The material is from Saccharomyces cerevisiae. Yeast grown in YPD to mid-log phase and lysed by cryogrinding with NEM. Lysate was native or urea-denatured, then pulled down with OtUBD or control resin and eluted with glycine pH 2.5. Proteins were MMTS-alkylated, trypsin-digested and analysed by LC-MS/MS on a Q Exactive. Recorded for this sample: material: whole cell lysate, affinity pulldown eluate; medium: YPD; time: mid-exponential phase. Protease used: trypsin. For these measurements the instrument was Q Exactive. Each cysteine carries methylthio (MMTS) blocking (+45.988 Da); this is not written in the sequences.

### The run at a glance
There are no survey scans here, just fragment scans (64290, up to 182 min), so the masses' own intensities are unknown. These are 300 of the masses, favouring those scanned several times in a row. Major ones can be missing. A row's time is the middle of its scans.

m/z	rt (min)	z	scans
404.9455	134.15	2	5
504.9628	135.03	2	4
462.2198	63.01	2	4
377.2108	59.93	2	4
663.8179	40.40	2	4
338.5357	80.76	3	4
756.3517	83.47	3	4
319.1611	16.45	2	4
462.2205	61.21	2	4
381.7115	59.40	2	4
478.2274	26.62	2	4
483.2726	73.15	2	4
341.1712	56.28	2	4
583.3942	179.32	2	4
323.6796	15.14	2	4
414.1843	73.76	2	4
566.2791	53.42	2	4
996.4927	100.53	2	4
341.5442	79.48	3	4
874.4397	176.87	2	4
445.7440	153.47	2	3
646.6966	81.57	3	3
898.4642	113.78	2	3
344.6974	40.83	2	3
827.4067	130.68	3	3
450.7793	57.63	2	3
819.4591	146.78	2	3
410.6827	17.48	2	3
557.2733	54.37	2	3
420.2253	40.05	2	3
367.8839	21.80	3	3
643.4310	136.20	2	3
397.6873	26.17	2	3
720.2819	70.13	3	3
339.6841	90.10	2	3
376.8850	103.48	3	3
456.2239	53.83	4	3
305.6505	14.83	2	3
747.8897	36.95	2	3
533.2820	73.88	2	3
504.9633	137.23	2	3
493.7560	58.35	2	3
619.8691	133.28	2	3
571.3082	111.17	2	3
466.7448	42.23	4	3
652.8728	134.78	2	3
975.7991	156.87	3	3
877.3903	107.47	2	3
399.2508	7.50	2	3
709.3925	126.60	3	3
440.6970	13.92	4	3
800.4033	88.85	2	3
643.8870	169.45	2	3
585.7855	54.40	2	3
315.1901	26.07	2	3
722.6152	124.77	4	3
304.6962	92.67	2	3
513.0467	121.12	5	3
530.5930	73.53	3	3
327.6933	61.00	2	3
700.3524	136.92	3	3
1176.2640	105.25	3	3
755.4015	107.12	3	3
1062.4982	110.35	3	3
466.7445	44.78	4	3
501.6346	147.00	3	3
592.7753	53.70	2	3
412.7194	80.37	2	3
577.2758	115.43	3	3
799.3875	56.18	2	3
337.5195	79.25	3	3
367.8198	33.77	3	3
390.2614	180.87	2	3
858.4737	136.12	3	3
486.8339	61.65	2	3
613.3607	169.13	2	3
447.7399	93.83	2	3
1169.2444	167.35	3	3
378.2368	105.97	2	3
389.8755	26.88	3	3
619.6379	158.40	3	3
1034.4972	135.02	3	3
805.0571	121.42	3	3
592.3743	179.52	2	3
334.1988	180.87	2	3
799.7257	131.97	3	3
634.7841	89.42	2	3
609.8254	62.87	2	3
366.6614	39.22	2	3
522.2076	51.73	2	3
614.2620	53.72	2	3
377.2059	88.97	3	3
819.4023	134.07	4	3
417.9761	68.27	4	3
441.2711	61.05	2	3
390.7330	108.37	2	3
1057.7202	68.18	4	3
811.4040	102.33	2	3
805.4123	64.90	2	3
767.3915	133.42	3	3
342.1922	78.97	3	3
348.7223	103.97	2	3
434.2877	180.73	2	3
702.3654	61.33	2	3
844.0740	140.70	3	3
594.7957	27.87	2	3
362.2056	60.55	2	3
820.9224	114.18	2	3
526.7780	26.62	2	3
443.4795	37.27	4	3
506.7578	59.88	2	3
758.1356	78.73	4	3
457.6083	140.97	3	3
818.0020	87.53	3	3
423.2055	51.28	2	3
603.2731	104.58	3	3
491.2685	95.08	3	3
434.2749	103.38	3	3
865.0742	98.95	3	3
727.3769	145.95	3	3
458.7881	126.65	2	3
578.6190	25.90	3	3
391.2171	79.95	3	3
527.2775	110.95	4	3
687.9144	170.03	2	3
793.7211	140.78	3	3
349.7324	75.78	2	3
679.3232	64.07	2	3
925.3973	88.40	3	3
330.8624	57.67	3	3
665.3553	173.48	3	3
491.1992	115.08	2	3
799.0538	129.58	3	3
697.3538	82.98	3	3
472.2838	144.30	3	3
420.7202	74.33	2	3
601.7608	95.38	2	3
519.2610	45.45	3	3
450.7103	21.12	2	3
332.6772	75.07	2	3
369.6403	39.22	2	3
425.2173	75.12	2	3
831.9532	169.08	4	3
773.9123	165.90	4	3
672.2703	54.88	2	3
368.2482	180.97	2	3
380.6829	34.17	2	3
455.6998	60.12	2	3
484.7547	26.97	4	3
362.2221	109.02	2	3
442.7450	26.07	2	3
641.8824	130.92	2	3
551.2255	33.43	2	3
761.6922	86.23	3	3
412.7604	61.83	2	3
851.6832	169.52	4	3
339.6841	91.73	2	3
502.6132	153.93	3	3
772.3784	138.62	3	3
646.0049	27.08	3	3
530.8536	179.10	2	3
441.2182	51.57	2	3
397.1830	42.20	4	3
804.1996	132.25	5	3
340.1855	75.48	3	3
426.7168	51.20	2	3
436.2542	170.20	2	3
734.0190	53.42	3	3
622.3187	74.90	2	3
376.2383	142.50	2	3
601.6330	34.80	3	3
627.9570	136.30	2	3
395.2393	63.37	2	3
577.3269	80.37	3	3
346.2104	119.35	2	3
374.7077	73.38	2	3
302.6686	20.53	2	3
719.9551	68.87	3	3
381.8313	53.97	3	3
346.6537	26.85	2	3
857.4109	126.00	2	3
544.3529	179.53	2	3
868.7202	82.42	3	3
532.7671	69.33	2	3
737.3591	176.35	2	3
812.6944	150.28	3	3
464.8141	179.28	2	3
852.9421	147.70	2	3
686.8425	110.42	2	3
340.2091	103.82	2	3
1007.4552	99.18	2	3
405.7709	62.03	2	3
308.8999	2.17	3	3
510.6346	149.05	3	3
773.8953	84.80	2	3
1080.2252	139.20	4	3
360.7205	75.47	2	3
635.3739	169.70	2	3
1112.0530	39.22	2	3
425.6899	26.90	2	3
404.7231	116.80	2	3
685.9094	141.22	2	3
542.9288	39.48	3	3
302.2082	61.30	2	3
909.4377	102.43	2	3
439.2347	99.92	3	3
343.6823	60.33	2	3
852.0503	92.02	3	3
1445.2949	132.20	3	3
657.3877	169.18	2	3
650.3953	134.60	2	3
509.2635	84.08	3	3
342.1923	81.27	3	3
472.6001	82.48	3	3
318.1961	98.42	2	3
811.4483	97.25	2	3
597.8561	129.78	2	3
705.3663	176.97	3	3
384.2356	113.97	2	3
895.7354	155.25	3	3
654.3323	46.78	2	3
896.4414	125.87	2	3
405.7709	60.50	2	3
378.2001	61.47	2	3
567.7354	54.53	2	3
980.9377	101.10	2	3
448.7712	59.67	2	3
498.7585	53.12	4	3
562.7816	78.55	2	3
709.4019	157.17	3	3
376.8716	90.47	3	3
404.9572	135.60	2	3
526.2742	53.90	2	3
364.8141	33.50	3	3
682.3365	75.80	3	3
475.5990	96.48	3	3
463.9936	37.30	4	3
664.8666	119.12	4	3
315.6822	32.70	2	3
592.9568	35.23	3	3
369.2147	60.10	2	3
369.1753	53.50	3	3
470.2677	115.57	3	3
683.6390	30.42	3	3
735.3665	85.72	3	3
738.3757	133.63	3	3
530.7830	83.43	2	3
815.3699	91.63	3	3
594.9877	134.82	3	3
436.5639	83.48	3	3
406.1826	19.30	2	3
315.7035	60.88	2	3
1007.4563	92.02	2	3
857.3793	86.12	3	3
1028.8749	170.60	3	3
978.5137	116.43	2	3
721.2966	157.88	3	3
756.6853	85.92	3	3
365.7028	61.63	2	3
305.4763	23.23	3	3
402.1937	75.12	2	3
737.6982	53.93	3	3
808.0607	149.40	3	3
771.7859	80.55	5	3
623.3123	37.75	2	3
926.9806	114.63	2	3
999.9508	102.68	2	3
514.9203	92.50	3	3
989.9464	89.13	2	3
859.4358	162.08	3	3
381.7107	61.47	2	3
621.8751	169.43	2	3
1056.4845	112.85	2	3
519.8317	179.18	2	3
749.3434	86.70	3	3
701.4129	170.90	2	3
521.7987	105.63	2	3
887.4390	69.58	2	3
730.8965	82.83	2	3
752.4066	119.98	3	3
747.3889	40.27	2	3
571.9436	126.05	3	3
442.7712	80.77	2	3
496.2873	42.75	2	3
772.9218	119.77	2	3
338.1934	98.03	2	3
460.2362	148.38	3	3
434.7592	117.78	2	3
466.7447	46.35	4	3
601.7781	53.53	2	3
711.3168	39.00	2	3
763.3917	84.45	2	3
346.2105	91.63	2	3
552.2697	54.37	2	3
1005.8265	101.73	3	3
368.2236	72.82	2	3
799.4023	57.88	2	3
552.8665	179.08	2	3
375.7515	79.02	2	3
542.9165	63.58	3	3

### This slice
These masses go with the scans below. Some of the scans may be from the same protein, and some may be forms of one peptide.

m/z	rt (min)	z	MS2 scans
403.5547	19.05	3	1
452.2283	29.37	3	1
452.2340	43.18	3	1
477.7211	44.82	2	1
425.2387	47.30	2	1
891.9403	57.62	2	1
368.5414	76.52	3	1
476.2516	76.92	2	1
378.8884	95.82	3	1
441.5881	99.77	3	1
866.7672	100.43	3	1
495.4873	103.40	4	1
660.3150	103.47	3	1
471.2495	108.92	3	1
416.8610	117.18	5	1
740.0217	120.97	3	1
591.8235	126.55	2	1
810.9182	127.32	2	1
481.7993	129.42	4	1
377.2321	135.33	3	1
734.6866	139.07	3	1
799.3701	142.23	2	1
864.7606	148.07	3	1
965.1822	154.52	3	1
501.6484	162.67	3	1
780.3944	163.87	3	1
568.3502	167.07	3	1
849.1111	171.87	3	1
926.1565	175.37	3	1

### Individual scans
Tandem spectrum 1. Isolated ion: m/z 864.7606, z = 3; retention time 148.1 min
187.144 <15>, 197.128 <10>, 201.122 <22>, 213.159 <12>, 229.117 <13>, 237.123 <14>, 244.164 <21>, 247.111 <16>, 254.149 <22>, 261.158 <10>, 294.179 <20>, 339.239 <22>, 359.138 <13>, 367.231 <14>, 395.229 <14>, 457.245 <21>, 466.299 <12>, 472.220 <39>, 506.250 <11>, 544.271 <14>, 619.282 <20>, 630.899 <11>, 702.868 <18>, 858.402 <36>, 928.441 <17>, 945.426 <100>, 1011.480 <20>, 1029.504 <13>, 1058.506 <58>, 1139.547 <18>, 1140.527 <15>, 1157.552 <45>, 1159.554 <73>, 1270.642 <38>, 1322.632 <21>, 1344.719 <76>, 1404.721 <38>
Rank 1: FDQTVHSITQLYTLSENASYFK, 99%
Source protein: Thiamine pyrophosphokinase (THI80, P35202)
Peaks accounted for:
294.179 y2
457.245 y3
544.271 y4
858.402 y7
945.426 y8
1058.506 y9
1159.554 y10
1322.632 y11
928.441 b8
1029.504 b9
1157.552 b10
1270.642 b11
1011.480 b9-H2O
506.250 b9-H2O 2+
1139.547 b10-H2O
1140.527 b10-NH3
201.122 internal TV

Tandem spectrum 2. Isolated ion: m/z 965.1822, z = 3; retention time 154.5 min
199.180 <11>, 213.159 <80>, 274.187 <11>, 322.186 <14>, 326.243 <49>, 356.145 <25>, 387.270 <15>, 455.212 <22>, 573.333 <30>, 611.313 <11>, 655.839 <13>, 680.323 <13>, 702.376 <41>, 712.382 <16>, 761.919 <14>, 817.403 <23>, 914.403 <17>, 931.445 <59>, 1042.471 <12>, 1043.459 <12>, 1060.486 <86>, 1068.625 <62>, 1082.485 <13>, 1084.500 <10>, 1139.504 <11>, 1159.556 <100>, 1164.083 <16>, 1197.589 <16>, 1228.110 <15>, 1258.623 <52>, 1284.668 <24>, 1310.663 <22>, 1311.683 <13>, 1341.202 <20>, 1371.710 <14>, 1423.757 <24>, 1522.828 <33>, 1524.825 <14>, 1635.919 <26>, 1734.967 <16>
Rank 1: LVIIENMVRPEEVLVVENDEGEIVR, 99%
Source protein: Exportin-1 (CRM1, P30822)
Peaks accounted for:
274.187 y2
387.270 y3
573.333 y5
702.376 y6
817.403 y7
931.445 y8
1060.486 y9
1159.556 y10
1258.623 y11
1371.710 y12
1228.110 y21 2+
1341.202 y23 2+
213.159 b2
326.243 b3
1068.625 b9
1423.757 b12
712.382 b12 2+
1522.828 b13
761.919 b13 2+
1635.919 b14
1734.967 b15
1042.471 y9-H2O
1043.459 y9-NH3
356.145 internal PEE
455.212 internal PEEV

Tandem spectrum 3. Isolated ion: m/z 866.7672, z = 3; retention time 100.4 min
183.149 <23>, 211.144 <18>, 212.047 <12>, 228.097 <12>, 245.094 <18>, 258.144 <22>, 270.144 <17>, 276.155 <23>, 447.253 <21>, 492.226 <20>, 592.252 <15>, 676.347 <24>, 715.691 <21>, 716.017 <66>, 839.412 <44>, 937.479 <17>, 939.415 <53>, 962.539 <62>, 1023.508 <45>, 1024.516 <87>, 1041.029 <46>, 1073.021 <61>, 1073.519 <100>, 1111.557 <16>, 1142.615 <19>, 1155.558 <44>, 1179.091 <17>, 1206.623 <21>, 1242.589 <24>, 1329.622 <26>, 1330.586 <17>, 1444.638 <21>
Rank 1: VAVNLNKEENIEDYKYAITDEK, 60%
Source protein: Nucleolar complex protein 2 (NOC2, P39744), if the peptide is right
Peaks accounted for:
276.155 y2
492.226 y4
676.347 y6
839.412 y7
1111.557 b10
258.144 y2-H2O
1206.623 b11-H2O

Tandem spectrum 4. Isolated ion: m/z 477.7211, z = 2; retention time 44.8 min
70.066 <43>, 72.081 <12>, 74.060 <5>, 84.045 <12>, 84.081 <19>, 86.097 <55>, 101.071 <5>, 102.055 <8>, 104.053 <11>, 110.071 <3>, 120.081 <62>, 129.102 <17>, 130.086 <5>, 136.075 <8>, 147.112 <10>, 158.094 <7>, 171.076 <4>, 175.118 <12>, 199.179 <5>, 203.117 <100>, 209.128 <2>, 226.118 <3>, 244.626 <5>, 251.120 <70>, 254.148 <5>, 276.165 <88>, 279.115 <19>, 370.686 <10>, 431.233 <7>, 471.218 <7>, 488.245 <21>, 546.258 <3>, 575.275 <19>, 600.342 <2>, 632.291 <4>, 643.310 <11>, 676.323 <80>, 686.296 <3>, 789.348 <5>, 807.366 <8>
Rank 1: FMTSPDTR, 99%
Source protein: Exportin-1 (CRM1, P30822)
Peaks accounted for:
175.118 y1
276.165 y2
488.245 y4
244.626 y4 2+
575.275 y5
676.323 y6
807.366 y7
279.115 b2
158.094 y1-NH3
471.218 y4-NH3
789.348 y7-H2O
251.120 a2
70.066 immonium P
74.060 immonium T
104.053 immonium M
120.081 immonium F

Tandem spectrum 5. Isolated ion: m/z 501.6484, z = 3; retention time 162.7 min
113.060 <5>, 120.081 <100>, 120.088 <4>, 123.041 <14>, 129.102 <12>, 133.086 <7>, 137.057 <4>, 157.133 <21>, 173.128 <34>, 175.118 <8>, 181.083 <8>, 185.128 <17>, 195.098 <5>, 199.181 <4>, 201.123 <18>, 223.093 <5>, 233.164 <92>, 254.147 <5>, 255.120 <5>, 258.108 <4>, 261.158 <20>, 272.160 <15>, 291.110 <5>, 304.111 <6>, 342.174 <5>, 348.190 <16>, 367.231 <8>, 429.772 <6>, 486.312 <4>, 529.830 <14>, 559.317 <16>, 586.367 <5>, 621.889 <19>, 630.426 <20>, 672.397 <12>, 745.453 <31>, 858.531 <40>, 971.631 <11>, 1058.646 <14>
Rank 1: FIALSILDKLITR, 99%
Source protein: Exportin-1 (CRM1, P30822)
Peaks accounted for:
175.118 y1
630.426 y5
745.453 y6
858.531 y7
429.772 y7 2+
971.631 y8
486.312 y8 2+
1058.646 y9
529.830 y9 2+
586.367 y10 2+
621.889 y11 2+
261.158 b2
233.164 a2
157.133 internal IA-CO
173.128 internal LS-CO
185.128 internal IA
201.123 internal LS
254.147 internal ALS-H2O
272.160 internal ALS
120.081 immonium F

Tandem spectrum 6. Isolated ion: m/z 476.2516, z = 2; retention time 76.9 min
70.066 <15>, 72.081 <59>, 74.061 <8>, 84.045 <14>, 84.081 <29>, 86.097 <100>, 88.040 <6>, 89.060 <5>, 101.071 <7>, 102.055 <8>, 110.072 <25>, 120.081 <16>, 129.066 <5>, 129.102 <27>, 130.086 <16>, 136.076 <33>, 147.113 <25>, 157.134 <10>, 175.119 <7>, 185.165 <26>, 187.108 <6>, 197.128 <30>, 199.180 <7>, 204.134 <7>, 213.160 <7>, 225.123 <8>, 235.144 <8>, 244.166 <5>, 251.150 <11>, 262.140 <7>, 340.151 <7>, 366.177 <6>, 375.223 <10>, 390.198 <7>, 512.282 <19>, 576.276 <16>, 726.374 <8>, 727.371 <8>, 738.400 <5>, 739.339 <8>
Rank 1: LVYWADGK, 99%
Source protein: SPS-sensor serine protease component SSY5 (SSY5, P47002)
Peaks accounted for:
147.113 y1
204.134 y2
390.198 y4
576.276 y5
739.339 y6
213.160 b2
129.102 y1-H2O
130.086 y1-NH3
187.108 y2-NH3
185.165 a2
72.081 immonium V
84.081 immonium K-NH3
86.097 immonium L/I
88.040 immonium D
136.076 immonium Y

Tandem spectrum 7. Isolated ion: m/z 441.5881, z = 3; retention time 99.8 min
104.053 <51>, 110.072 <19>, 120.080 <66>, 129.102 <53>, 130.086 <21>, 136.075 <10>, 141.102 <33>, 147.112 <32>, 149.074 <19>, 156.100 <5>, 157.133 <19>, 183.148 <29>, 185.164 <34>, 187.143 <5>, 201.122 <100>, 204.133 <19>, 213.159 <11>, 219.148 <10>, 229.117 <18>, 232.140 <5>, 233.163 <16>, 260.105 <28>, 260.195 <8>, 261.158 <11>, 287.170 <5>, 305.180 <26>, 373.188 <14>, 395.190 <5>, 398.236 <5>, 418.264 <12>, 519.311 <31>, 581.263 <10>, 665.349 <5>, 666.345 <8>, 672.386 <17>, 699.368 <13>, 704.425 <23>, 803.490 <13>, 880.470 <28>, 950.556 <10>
Rank 1: no peptide assigned

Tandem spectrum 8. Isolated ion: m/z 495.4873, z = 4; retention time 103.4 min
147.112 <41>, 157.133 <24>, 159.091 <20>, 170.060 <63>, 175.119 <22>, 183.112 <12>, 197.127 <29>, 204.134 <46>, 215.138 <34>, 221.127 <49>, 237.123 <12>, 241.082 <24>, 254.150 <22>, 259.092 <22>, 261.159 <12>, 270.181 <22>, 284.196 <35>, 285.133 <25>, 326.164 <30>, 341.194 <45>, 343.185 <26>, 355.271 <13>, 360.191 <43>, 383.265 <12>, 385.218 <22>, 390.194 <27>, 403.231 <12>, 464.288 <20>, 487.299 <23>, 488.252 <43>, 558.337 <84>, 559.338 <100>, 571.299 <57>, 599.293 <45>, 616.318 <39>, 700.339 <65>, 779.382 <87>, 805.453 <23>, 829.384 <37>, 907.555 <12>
Rank 1: WRIDEEEEIYQFHGK, 99%
Source protein: Protein PER1 (PER1, P25625)
Peaks accounted for:
147.112 y1
204.134 y2
341.194 y3
616.318 y5
779.382 y6
390.194 y6 2+
343.185 b2
571.299 b4
700.339 b5
829.384 b6
599.293 y5-NH3
326.164 b2-NH3
241.082 internal EE-H2O
259.092 internal EE
285.133 internal FH
385.218 internal RID
159.091 immonium W

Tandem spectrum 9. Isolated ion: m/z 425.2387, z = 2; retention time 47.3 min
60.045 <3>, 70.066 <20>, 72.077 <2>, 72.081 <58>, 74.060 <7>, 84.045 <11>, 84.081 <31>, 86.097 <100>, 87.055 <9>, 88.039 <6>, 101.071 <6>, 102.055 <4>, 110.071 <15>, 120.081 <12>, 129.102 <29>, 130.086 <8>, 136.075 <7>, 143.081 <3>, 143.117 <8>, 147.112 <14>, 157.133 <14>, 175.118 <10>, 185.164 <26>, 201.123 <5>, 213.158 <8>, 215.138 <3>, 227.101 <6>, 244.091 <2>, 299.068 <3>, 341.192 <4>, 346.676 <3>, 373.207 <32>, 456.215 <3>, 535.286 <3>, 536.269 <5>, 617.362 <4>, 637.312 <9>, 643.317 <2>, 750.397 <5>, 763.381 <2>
Rank 1: VLTYPEK, 99%
Source protein: DNA-directed RNA polymerase III subunit RPC1 (RPO31, P04051)
Peaks accounted for:
147.112 y1
373.207 y3
536.269 y4
637.312 y5
750.397 y6
213.158 b2
129.102 y1-H2O
130.086 y1-NH3
185.164 a2
215.138 internal LT
227.101 internal PE
70.066 immonium P
72.081 immonium V
74.060 immonium T
84.045 immonium E-H2O
84.081 immonium K-NH3
86.097 immonium L/I
102.055 immonium E
136.075 immonium Y

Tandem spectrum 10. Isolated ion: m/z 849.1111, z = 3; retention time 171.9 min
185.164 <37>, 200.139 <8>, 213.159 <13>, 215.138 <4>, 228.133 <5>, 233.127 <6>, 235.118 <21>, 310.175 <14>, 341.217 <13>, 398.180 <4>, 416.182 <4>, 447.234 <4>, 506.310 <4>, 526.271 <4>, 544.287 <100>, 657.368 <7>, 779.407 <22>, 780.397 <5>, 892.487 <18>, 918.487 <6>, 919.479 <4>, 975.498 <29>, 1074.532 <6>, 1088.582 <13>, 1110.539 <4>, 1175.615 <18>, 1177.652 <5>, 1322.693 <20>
Rank 1: VLGTQEFFSTIFSIGNFIPHYK, 99%
Source protein: Protein PER1 (PER1, P25625)
Peaks accounted for:
310.175 y2
447.234 y3
544.287 y4
657.368 y5
918.487 y7
975.498 y8
1088.582 y9
1175.615 y10
1322.693 y11
213.159 b2
1110.539 b10
526.271 y4-H2O
185.164 a2
215.138 internal TI
235.118 internal PH
398.180 internal PHY

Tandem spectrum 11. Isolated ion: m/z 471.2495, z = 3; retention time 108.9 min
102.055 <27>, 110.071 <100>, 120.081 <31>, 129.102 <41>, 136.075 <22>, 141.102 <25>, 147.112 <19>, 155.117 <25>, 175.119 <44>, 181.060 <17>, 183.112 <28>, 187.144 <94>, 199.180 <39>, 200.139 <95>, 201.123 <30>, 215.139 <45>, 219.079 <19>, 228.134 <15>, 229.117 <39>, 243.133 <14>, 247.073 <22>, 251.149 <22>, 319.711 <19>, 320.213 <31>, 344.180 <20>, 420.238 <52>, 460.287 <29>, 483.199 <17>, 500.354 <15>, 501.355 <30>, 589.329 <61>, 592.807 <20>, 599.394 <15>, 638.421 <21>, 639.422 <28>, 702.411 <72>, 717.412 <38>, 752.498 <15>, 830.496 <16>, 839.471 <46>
Rank 1: NIDMVHLESVVR, 99%
Source protein: Protein CBP3, mitochondrial (CBP3, P21560)
Peaks accounted for:
175.119 y1
460.287 y4
589.329 y5
702.411 y6
839.471 y7
420.238 y7 2+
592.807 y10 2+
228.134 b2
200.139 a2
483.199 internal DMVH
102.055 immonium E
110.071 immonium H

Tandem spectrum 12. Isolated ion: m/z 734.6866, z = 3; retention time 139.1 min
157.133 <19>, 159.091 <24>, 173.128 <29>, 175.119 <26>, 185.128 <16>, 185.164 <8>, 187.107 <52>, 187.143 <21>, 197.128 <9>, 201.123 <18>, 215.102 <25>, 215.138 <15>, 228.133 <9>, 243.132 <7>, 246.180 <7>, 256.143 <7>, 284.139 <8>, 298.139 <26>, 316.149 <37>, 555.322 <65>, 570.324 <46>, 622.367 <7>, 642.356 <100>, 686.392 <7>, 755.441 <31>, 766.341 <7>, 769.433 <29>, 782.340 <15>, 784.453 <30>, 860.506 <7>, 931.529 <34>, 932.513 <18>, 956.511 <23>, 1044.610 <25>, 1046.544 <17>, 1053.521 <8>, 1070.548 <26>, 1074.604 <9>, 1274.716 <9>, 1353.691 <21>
Rank 1: DVTMSSLDPWNSNISPSPVR, 90%
Source protein: Axial budding pattern protein 2 (AXL2, P38928)
Peaks accounted for:
175.119 y1
555.322 y5
642.356 y6
755.441 y7
956.511 y9
1070.548 y10
1353.691 y12
215.102 b2
316.149 b3
1053.521 y10-NH3
298.139 b3-H2O
187.107 a2
173.128 internal VT-CO
197.128 internal PV
201.123 internal VT
228.133 internal NI
256.143 internal PW-CO
284.139 internal PW
159.091 immonium W

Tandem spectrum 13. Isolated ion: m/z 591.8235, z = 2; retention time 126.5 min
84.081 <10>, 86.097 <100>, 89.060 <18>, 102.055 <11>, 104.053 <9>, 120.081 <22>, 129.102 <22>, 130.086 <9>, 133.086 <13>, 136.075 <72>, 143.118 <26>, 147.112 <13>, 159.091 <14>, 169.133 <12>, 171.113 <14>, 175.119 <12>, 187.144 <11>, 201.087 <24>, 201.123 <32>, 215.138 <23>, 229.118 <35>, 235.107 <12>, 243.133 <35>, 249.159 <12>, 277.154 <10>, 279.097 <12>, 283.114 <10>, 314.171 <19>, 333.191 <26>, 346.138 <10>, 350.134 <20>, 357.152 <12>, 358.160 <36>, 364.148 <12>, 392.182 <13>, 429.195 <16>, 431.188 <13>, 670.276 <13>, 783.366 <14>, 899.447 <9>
Rank 1: AVIEAIEYFK, 90%
Source protein: SPS-sensor serine protease component SSY5 (SSY5, P47002)
Peaks accounted for:
147.112 y1
899.447 y7
171.113 b2
129.102 y1-H2O
130.086 y1-NH3
277.154 y2-NH3
143.118 a2
314.171 internal IEA
84.081 immonium K-NH3
86.097 immonium L/I
102.055 immonium E
120.081 immonium F
136.075 immonium Y

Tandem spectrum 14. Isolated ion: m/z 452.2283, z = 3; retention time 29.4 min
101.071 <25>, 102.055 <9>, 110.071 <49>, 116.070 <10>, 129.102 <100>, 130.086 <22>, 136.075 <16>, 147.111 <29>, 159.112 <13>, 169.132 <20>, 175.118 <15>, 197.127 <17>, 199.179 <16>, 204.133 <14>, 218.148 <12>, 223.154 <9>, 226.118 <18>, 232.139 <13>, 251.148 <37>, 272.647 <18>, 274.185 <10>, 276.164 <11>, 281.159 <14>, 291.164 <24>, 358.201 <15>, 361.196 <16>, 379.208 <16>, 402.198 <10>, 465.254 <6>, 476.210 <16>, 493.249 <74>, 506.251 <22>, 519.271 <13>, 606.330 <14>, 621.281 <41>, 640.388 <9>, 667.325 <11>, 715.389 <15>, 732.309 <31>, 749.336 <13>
Rank 1: HLQNIQDSQSGK, 99%
Source protein: Axial budding pattern protein 2 (AXL2, P38928)
Peaks accounted for:
147.111 y1
204.133 y2
291.164 y3
506.251 y5
621.281 y6
749.336 y7
251.148 b2
379.208 b3
493.249 b4
606.330 b5
129.102 y1-H2O
130.086 y1-NH3
402.198 y4-NH3
732.309 y7-NH3
361.196 b3-H2O
223.154 a2
465.254 a4
101.071 immonium Q
110.071 immonium H

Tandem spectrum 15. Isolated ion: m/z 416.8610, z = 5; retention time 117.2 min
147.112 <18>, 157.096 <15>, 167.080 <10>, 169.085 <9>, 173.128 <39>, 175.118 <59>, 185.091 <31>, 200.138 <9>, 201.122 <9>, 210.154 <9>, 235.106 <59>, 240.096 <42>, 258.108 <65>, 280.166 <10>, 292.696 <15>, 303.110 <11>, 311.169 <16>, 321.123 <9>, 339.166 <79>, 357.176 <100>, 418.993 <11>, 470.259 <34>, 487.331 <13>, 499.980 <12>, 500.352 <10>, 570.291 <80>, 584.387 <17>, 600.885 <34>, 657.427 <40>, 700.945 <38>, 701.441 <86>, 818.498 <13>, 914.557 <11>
Rank 1: EQVIIPSILLRPHPALKR, 99%
Source protein: tRNA (uracil-O(2)-)-methyltransferase (TRM44, Q02648)
Peaks accounted for:
175.118 y1
487.331 y4
584.387 y5
292.696 y5 2+
818.498 y7
600.885 y10 2+
657.427 y11 2+
700.945 y12 2+
499.980 y13 3+
258.108 b2
357.176 b3
470.259 b4
200.138 y3-NH3 2+
240.096 b2-H2O
339.166 b3-H2O
157.096 internal PS-CO
167.080 internal PS-H2O
173.128 internal SI-CO
185.091 internal PS
201.122 internal SI

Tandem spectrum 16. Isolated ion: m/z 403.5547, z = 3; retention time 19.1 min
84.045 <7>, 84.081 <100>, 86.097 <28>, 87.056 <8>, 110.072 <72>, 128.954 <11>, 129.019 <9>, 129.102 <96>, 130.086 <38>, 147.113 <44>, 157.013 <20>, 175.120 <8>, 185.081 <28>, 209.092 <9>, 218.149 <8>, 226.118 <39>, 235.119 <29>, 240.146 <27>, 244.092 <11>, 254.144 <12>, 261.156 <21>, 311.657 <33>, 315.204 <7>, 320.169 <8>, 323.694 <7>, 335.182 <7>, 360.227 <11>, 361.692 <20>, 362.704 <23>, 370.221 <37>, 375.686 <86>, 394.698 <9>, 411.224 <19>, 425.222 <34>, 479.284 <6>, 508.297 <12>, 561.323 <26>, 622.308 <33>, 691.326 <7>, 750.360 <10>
Rank 1: RVNHDQVVNK, 99%
Source protein: tRNA (uracil-O(2)-)-methyltransferase (TRM44, Q02648)
Peaks accounted for:
147.113 y1
261.156 y2
360.227 y3
370.221 b3
254.144 b4 2+
622.308 b5
311.657 b5 2+
750.360 b6
375.686 b6 2+
425.222 b7 2+
129.102 y1-H2O
130.086 y1-NH3
244.092 internal DQ
84.045 immonium Q-NH3
84.081 immonium K-NH3
87.056 immonium N
110.072 immonium H

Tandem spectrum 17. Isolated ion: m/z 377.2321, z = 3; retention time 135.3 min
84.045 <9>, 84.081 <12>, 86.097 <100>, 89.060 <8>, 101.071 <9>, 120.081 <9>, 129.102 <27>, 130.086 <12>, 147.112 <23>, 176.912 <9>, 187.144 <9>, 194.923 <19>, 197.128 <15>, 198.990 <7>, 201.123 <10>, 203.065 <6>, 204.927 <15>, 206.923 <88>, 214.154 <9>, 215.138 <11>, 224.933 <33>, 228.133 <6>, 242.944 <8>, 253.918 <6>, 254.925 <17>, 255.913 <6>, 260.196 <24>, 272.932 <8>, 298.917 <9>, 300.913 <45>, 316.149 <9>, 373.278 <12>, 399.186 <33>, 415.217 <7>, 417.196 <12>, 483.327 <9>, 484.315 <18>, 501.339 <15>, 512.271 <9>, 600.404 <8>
Rank 1: SDLTLVQILK, 99%
Source protein: Exportin-1 (CRM1, P30822)
Peaks accounted for:
147.112 y1
260.196 y2
373.278 y3
187.144 y3 2+
501.339 y4
600.404 y5
203.065 b2
316.149 b3
417.196 b4
129.102 y1-H2O
130.086 y1-NH3
483.327 y4-H2O
484.315 y4-NH3
399.186 b4-H2O
512.271 b5-H2O
197.128 internal LT-H2O
215.138 internal LT
228.133 internal VQ
84.045 immonium Q-NH3
84.081 immonium K-NH3
86.097 immonium L/I
101.071 immonium Q

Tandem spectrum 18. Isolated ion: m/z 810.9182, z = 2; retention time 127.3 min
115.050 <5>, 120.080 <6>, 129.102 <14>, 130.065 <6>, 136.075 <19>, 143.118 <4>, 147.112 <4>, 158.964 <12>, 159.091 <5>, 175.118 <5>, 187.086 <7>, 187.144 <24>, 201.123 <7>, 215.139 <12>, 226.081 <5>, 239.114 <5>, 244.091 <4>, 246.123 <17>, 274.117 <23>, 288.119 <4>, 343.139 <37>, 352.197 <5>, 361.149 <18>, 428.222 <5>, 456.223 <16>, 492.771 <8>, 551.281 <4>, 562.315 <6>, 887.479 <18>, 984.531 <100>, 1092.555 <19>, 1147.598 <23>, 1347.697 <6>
Rank 1: SWSIYPPEVQSSLK, 99%
Source protein: tRNA (uracil-O(2)-)-methyltransferase (TRM44, Q02648)
Peaks accounted for:
147.112 y1
562.315 y5
887.479 y8
984.531 y9
492.771 y9 2+
1147.598 y10
1347.697 y12
274.117 b2
361.149 b3
129.102 y1-H2O
343.139 b3-H2O
456.223 b4-H2O
246.123 a2
201.123 internal SI
551.281 internal PPEVQ
136.075 immonium Y
159.091 immonium W

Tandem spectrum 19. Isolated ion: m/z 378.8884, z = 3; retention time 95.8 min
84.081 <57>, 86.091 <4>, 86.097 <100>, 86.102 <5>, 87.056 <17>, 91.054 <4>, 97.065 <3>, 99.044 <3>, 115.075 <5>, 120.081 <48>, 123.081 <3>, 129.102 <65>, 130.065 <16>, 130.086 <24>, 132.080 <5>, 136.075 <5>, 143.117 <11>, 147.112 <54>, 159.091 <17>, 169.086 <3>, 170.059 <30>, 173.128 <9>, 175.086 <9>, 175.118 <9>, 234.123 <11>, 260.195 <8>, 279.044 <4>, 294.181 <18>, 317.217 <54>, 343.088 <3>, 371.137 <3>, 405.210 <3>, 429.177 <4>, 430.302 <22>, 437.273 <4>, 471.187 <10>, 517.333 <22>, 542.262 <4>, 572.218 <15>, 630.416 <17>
Rank 1: NFDKLSLGLK, 99%
Source protein: Axial budding pattern protein 2 (AXL2, P38928)
Peaks accounted for:
147.112 y1
260.195 y2
317.217 y3
430.302 y4
517.333 y5
630.416 y6
437.273 y8 2+
129.102 y1-H2O
130.086 y1-NH3
87.056 a1
234.123 a2
84.081 immonium K-NH3
86.097 immonium L/I
120.081 immonium F

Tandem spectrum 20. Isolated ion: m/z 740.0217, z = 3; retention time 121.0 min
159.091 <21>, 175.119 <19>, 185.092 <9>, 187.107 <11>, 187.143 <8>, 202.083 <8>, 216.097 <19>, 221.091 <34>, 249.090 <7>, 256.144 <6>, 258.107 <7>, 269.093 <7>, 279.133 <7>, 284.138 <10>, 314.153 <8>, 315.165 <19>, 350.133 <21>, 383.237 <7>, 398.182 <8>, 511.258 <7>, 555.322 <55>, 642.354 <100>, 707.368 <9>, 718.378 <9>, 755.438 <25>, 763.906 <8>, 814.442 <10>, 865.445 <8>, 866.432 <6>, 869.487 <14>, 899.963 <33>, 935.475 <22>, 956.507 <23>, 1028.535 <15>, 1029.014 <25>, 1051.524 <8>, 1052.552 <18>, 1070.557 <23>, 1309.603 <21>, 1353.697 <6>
Compared with scan 12, this peptide measures about 16.01 Da heavier. The peaks in common include that scan's y1, y5, y6, y7, y9, y10 and y12.
Rank 1: DVTM(ox)SSLDPWNSNISPSPVR, 90%
Source protein: Axial budding pattern protein 2 (AXL2, P38928)
Peaks accounted for:
175.119 y1
555.322 y5
642.354 y6
755.438 y7
869.487 y8
956.507 y9
1070.557 y10
1353.697 y12
1052.552 y10-H2O
187.107 a2
185.092 internal SP
202.083 internal NS
249.090 internal TM(ox)
256.144 internal PW-CO
284.138 internal PW
315.165 internal SNI
398.182 internal PWN
159.091 immonium W

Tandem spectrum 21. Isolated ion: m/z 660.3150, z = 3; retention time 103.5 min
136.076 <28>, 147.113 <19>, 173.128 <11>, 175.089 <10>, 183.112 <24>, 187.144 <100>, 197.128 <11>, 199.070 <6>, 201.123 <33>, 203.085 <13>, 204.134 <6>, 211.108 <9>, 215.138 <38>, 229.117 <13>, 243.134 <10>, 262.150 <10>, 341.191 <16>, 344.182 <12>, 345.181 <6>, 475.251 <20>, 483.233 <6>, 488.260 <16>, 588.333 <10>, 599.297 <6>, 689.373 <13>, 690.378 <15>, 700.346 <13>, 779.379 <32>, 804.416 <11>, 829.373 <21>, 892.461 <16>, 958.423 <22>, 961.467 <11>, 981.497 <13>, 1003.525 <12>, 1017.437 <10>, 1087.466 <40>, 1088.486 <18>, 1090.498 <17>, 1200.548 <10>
The same neutral mass as scan 8, at another charge and at about the same time. Recurring here: scan 8's b5, b6, y1, y2, y3 and y6.
Rank 1: WRIDEEEEIYQFHGK, 99%
Source protein: Protein PER1 (PER1, P25625)
Peaks accounted for:
147.113 y1
204.134 y2
341.191 y3
488.260 y4
779.379 y6
892.461 y7
700.346 b5
829.373 b6
958.423 b7
1087.466 b8
1200.548 b9
599.297 y5-NH3
136.076 immonium Y

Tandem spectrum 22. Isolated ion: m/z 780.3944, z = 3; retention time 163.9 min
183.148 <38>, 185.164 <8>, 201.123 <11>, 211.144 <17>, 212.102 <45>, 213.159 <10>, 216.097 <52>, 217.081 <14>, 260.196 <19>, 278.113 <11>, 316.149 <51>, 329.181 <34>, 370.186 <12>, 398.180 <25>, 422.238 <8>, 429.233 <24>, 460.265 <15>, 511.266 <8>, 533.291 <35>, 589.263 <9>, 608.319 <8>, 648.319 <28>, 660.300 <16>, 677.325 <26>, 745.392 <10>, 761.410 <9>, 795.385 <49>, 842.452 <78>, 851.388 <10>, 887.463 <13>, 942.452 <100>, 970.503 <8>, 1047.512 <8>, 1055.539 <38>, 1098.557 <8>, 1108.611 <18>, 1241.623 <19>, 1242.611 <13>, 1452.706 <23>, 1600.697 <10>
Rank 1: SQLYNAPLPNWLFFDSGELK, 99%
Source protein: Axial budding pattern protein 2 (AXL2, P38928)
Peaks accounted for:
260.196 y2
533.291 y5
648.319 y6
795.385 y7
942.452 y8
1055.539 y9
1241.623 y10
1452.706 y12
216.097 b2
329.181 b3
677.325 b6
887.463 b8
1098.557 b10
429.233 y4-NH3
316.149 y6-NH3 2+
589.263 b5-NH3
660.300 b6-NH3
183.148 internal PL-CO
211.144 internal PL
212.102 internal PN
278.113 internal YN
398.180 internal PNW
422.238 internal PLPN
511.266 internal LPNW
608.319 internal PLPNW

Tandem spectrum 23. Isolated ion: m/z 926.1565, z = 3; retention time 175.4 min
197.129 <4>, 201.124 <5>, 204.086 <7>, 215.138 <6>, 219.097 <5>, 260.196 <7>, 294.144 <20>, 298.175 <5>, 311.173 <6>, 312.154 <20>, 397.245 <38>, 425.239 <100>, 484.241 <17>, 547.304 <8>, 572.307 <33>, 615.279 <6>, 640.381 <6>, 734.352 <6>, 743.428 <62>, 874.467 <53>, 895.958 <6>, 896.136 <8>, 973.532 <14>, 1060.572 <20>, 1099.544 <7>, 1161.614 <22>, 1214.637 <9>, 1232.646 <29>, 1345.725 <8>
Rank 1: (pyro)-QTVLFFQNTLQQIATSVMPVTADLK, 99%
Source protein: Exportin-1 (CRM1, P30822)
Peaks accounted for:
260.196 y2
547.304 y5
743.428 y7
874.467 y8
973.532 y9
1060.572 y10
1161.614 y11
1232.646 y12
1345.725 y13
312.154 b3
425.239 b4
572.307 b5
1214.637 y12-H2O
294.144 b3-H2O
397.245 a4
197.129 internal PV
201.124 internal TV
215.138 internal TL
298.175 internal PVT
484.241 internal PVTAD

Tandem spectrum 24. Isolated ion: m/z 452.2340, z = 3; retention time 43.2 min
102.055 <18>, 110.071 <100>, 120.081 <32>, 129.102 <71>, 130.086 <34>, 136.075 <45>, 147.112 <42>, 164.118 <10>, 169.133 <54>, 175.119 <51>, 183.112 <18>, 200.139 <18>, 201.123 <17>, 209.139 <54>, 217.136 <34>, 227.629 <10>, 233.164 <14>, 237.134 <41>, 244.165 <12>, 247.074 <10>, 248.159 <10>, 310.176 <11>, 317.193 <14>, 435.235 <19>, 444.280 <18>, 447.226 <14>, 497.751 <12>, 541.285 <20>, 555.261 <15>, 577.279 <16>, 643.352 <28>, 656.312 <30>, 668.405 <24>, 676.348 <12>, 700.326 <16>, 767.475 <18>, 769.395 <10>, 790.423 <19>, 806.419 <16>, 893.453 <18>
Rank 1: HVVSYIDSHAAR, 99%
Source protein: Actin-regulating kinase PRK1 (PRK1, P40494)
Peaks accounted for:
175.119 y1
317.193 y3
227.629 y4 2+
541.285 y5
656.312 y6
769.395 y7
237.134 b2
209.139 a2
110.071 immonium H
136.075 immonium Y

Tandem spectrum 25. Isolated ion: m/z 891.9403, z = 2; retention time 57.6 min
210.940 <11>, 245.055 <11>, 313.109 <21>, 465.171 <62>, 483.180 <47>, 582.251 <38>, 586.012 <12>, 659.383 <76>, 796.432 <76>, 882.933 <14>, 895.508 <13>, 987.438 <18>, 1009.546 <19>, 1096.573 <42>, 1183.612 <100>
Rank 1: (pyro)-QNSSTVSSNVHGNTIVR, 90%
Source protein: Chromatin structure-remodeling complex protein RSC30 (RSC30, P38781)
Peaks accounted for:
659.383 y6
796.432 y7
895.508 y8
1009.546 y9
1096.573 y10
1183.612 y11
313.109 b3
987.438 b10
483.180 b5-H2O
582.251 b6-H2O
882.933 p-H2O 2+

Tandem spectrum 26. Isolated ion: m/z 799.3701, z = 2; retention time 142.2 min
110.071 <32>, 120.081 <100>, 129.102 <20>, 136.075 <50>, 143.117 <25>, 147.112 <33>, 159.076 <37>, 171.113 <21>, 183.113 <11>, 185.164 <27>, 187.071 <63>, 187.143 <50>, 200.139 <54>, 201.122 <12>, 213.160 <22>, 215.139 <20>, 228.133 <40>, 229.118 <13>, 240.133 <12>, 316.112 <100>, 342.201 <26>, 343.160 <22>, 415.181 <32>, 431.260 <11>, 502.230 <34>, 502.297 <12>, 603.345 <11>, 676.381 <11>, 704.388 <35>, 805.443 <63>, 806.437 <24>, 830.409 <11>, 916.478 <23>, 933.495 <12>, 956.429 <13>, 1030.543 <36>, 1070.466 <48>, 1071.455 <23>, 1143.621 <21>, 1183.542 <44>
Rank 1: DAEVLNCMTTVVEK, 99%
Source protein: Exportin-1 (CRM1, P30822)
Peaks accounted for:
147.112 y1
676.381 y6
956.429 y8
1070.466 y9
1183.542 y10
187.071 b2
316.112 b3
415.181 b4
129.102 y1-H2O
159.076 a2
342.201 internal EVL

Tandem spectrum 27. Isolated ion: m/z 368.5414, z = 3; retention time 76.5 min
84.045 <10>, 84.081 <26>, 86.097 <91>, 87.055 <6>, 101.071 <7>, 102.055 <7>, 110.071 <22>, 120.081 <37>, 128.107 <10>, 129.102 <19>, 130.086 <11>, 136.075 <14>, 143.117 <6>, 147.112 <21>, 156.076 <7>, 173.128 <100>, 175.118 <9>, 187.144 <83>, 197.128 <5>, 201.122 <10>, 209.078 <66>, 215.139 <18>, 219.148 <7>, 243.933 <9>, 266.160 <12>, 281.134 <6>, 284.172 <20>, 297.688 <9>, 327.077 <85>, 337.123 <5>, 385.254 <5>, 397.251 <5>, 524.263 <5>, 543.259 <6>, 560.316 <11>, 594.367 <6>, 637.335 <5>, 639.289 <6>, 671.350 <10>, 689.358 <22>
Rank 1: SITLEYIHK, 99%
Source protein: SPS-sensor serine protease component SSY5 (SSY5, P47002)
Peaks accounted for:
147.112 y1
284.172 y2
397.251 y3
560.316 y4
689.358 y5
201.122 b2
129.102 y1-H2O
130.086 y1-NH3
266.160 y2-H2O
671.350 y5-H2O
173.128 a2
187.144 internal IT-CO
197.128 internal IT-H2O
215.139 internal IT
84.045 immonium E-H2O
84.081 immonium K-NH3
86.097 immonium L/I
102.055 immonium E
110.071 immonium H
136.075 immonium Y

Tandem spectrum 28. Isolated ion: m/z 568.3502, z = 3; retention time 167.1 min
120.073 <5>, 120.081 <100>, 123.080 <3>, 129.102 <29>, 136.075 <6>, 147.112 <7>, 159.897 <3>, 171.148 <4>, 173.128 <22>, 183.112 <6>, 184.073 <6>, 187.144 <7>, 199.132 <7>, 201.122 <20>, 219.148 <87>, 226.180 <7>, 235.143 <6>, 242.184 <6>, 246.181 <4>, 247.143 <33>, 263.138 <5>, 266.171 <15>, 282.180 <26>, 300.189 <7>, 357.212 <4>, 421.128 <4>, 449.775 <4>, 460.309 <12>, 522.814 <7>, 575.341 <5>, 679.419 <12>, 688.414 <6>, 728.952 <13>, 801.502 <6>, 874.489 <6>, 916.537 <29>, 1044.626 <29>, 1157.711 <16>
Rank 1: FVVTVIKDLLDLTVK, 99%
Source protein: Exportin-1 (CRM1, P30822)
Peaks accounted for:
147.112 y1
246.181 y2
460.309 y4
575.341 y5
688.414 y6
801.502 y7
916.537 y8
1044.626 y9
522.814 y9 2+
1157.711 y10
679.419 y12 2+
728.952 y13 2+
247.143 b2
129.102 y1-H2O
449.775 y8-H2O 2+
219.148 a2
173.128 internal VT-CO
183.112 internal VT-H2O
201.122 internal VT
242.184 internal IK
282.180 internal VVT-H2O
300.189 internal VVT
357.212 internal IKD
120.081 immonium F

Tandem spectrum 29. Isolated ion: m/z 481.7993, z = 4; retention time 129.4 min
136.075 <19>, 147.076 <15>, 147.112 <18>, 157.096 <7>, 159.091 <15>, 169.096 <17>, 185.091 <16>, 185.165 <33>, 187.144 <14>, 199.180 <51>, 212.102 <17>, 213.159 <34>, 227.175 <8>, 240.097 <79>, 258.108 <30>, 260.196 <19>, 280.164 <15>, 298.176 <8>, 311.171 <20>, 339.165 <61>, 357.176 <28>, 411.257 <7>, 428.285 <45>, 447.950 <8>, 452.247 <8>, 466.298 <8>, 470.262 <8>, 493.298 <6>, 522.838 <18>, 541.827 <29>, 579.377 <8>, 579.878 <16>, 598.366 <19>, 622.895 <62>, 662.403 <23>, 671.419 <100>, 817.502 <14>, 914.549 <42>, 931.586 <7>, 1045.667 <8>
Compared with scan 15, the neutral mass is about 156.10 Da lighter. The peaks in common include scan 15's b2, b3 and b4. Shifted by that mass, divided by the ion's charge: that scan's y5 to 428.285 (y4 here), y7 to 662.403 (y6 here), y10 2+ to 522.838 (y9 2+ here), y11 2+ to 579.377 (y10 2+ here), y12 2+ to 622.895 (y11 2+ here).
Rank 1: EQVIIPSILLRPHPALK, 99%
Source protein: tRNA (uracil-O(2)-)-methyltransferase (TRM44, Q02648)
Peaks accounted for:
147.112 y1
260.196 y2
428.285 y4
662.403 y6
931.586 y8
466.298 y8 2+
522.838 y9 2+
579.377 y10 2+
622.895 y11 2+
671.419 y12 2+
447.950 y12 3+
258.108 b2
357.176 b3
470.262 b4
411.257 y4-NH3
914.549 y8-NH3
240.097 b2-H2O
339.165 b3-H2O
452.247 b4-H2O
157.096 internal PS-CO
169.096 internal PA
185.091 internal PS
185.165 internal VI-CO
199.180 internal II-CO
213.159 internal VI
227.175 internal II
280.164 internal IPS-H2O
298.176 internal IPS

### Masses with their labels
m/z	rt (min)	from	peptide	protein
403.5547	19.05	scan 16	RVNHDQVVNK	TRM44
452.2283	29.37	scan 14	HLQNIQDSQSGK	AXL2
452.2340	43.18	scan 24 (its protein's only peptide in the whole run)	HVVSYIDSHAAR	PRK1 (rests on one peptide)
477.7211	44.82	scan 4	FMTSPDTR	CRM1
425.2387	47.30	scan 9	VLTYPEK	RPO31
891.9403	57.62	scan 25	(pyro)-QNSSTVSSNVHGNTIVR	RSC30
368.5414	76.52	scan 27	SITLEYIHK	SSY5
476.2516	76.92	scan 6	LVYWADGK	SSY5
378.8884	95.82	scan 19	NFDKLSLGLK	AXL2
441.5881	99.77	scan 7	no label	-
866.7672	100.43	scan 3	VAVNLNKEENIEDYKYAITDEK (uncertain)	NOC2, if the peptide is right
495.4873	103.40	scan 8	WRIDEEEEIYQFHGK	PER1
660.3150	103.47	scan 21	WRIDEEEEIYQFHGK	PER1
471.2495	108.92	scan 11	NIDMVHLESVVR	CBP3
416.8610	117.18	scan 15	EQVIIPSILLRPHPALKR	TRM44
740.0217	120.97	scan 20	DVTM(ox)SSLDPWNSNISPSPVR	AXL2
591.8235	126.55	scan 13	AVIEAIEYFK	SSY5
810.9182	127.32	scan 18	SWSIYPPEVQSSLK	TRM44
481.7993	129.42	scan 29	EQVIIPSILLRPHPALK	TRM44
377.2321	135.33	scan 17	SDLTLVQILK	CRM1
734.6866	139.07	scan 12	DVTMSSLDPWNSNISPSPVR	AXL2
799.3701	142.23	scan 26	DAEVLNCMTTVVEK	CRM1
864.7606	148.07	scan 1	FDQTVHSITQLYTLSENASYFK	THI80
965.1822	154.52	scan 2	LVIIENMVRPEEVLVVENDEGEIVR	CRM1
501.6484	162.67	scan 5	FIALSILDKLITR	CRM1
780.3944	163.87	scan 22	SQLYNAPLPNWLFFDSGELK	AXL2
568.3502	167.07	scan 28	FVVTVIKDLLDLTVK	CRM1
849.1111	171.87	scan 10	VLGTQEFFSTIFSIGNFIPHYK	PER1
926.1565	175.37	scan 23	(pyro)-QTVLFFQNTLQQIATSVMPVTADLK	CRM1

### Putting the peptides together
- Scans 2, 4, 5, 17, 23, 26 and 28: 7 peptides of Exportin-1 (CRM1, P30822). These scans cover residues 65-77, 118-127, 242-249, 274-298, 429-453, 527-541 and 808-821 of its 1084 residues.
- Scans 6, 13 and 27: 3 peptides of SPS-sensor serine protease component SSY5 (SSY5, P47002). These scans cover residues 167-175, 201-210 and 612-619 of its 699 residues.
- Scans 8, 10 and 21: 2 peptides of Protein PER1 (PER1, P25625). These scans cover residues 90-104 and 110-131 of its 357 residues.
- Scans 12, 14, 19, 20 and 22: 4 peptides of Axial budding pattern protein 2 (AXL2, P38928). These scans cover residues 184-203, 413-422, 709-728 and 745-756 of its 823 residues.
- Scans 15, 16, 18 and 29: 4 peptides of tRNA (uracil-O(2)-)-methyltransferase (TRM44, Q02648). These scans cover residues 251-260 and 351-382 of its 567 residues.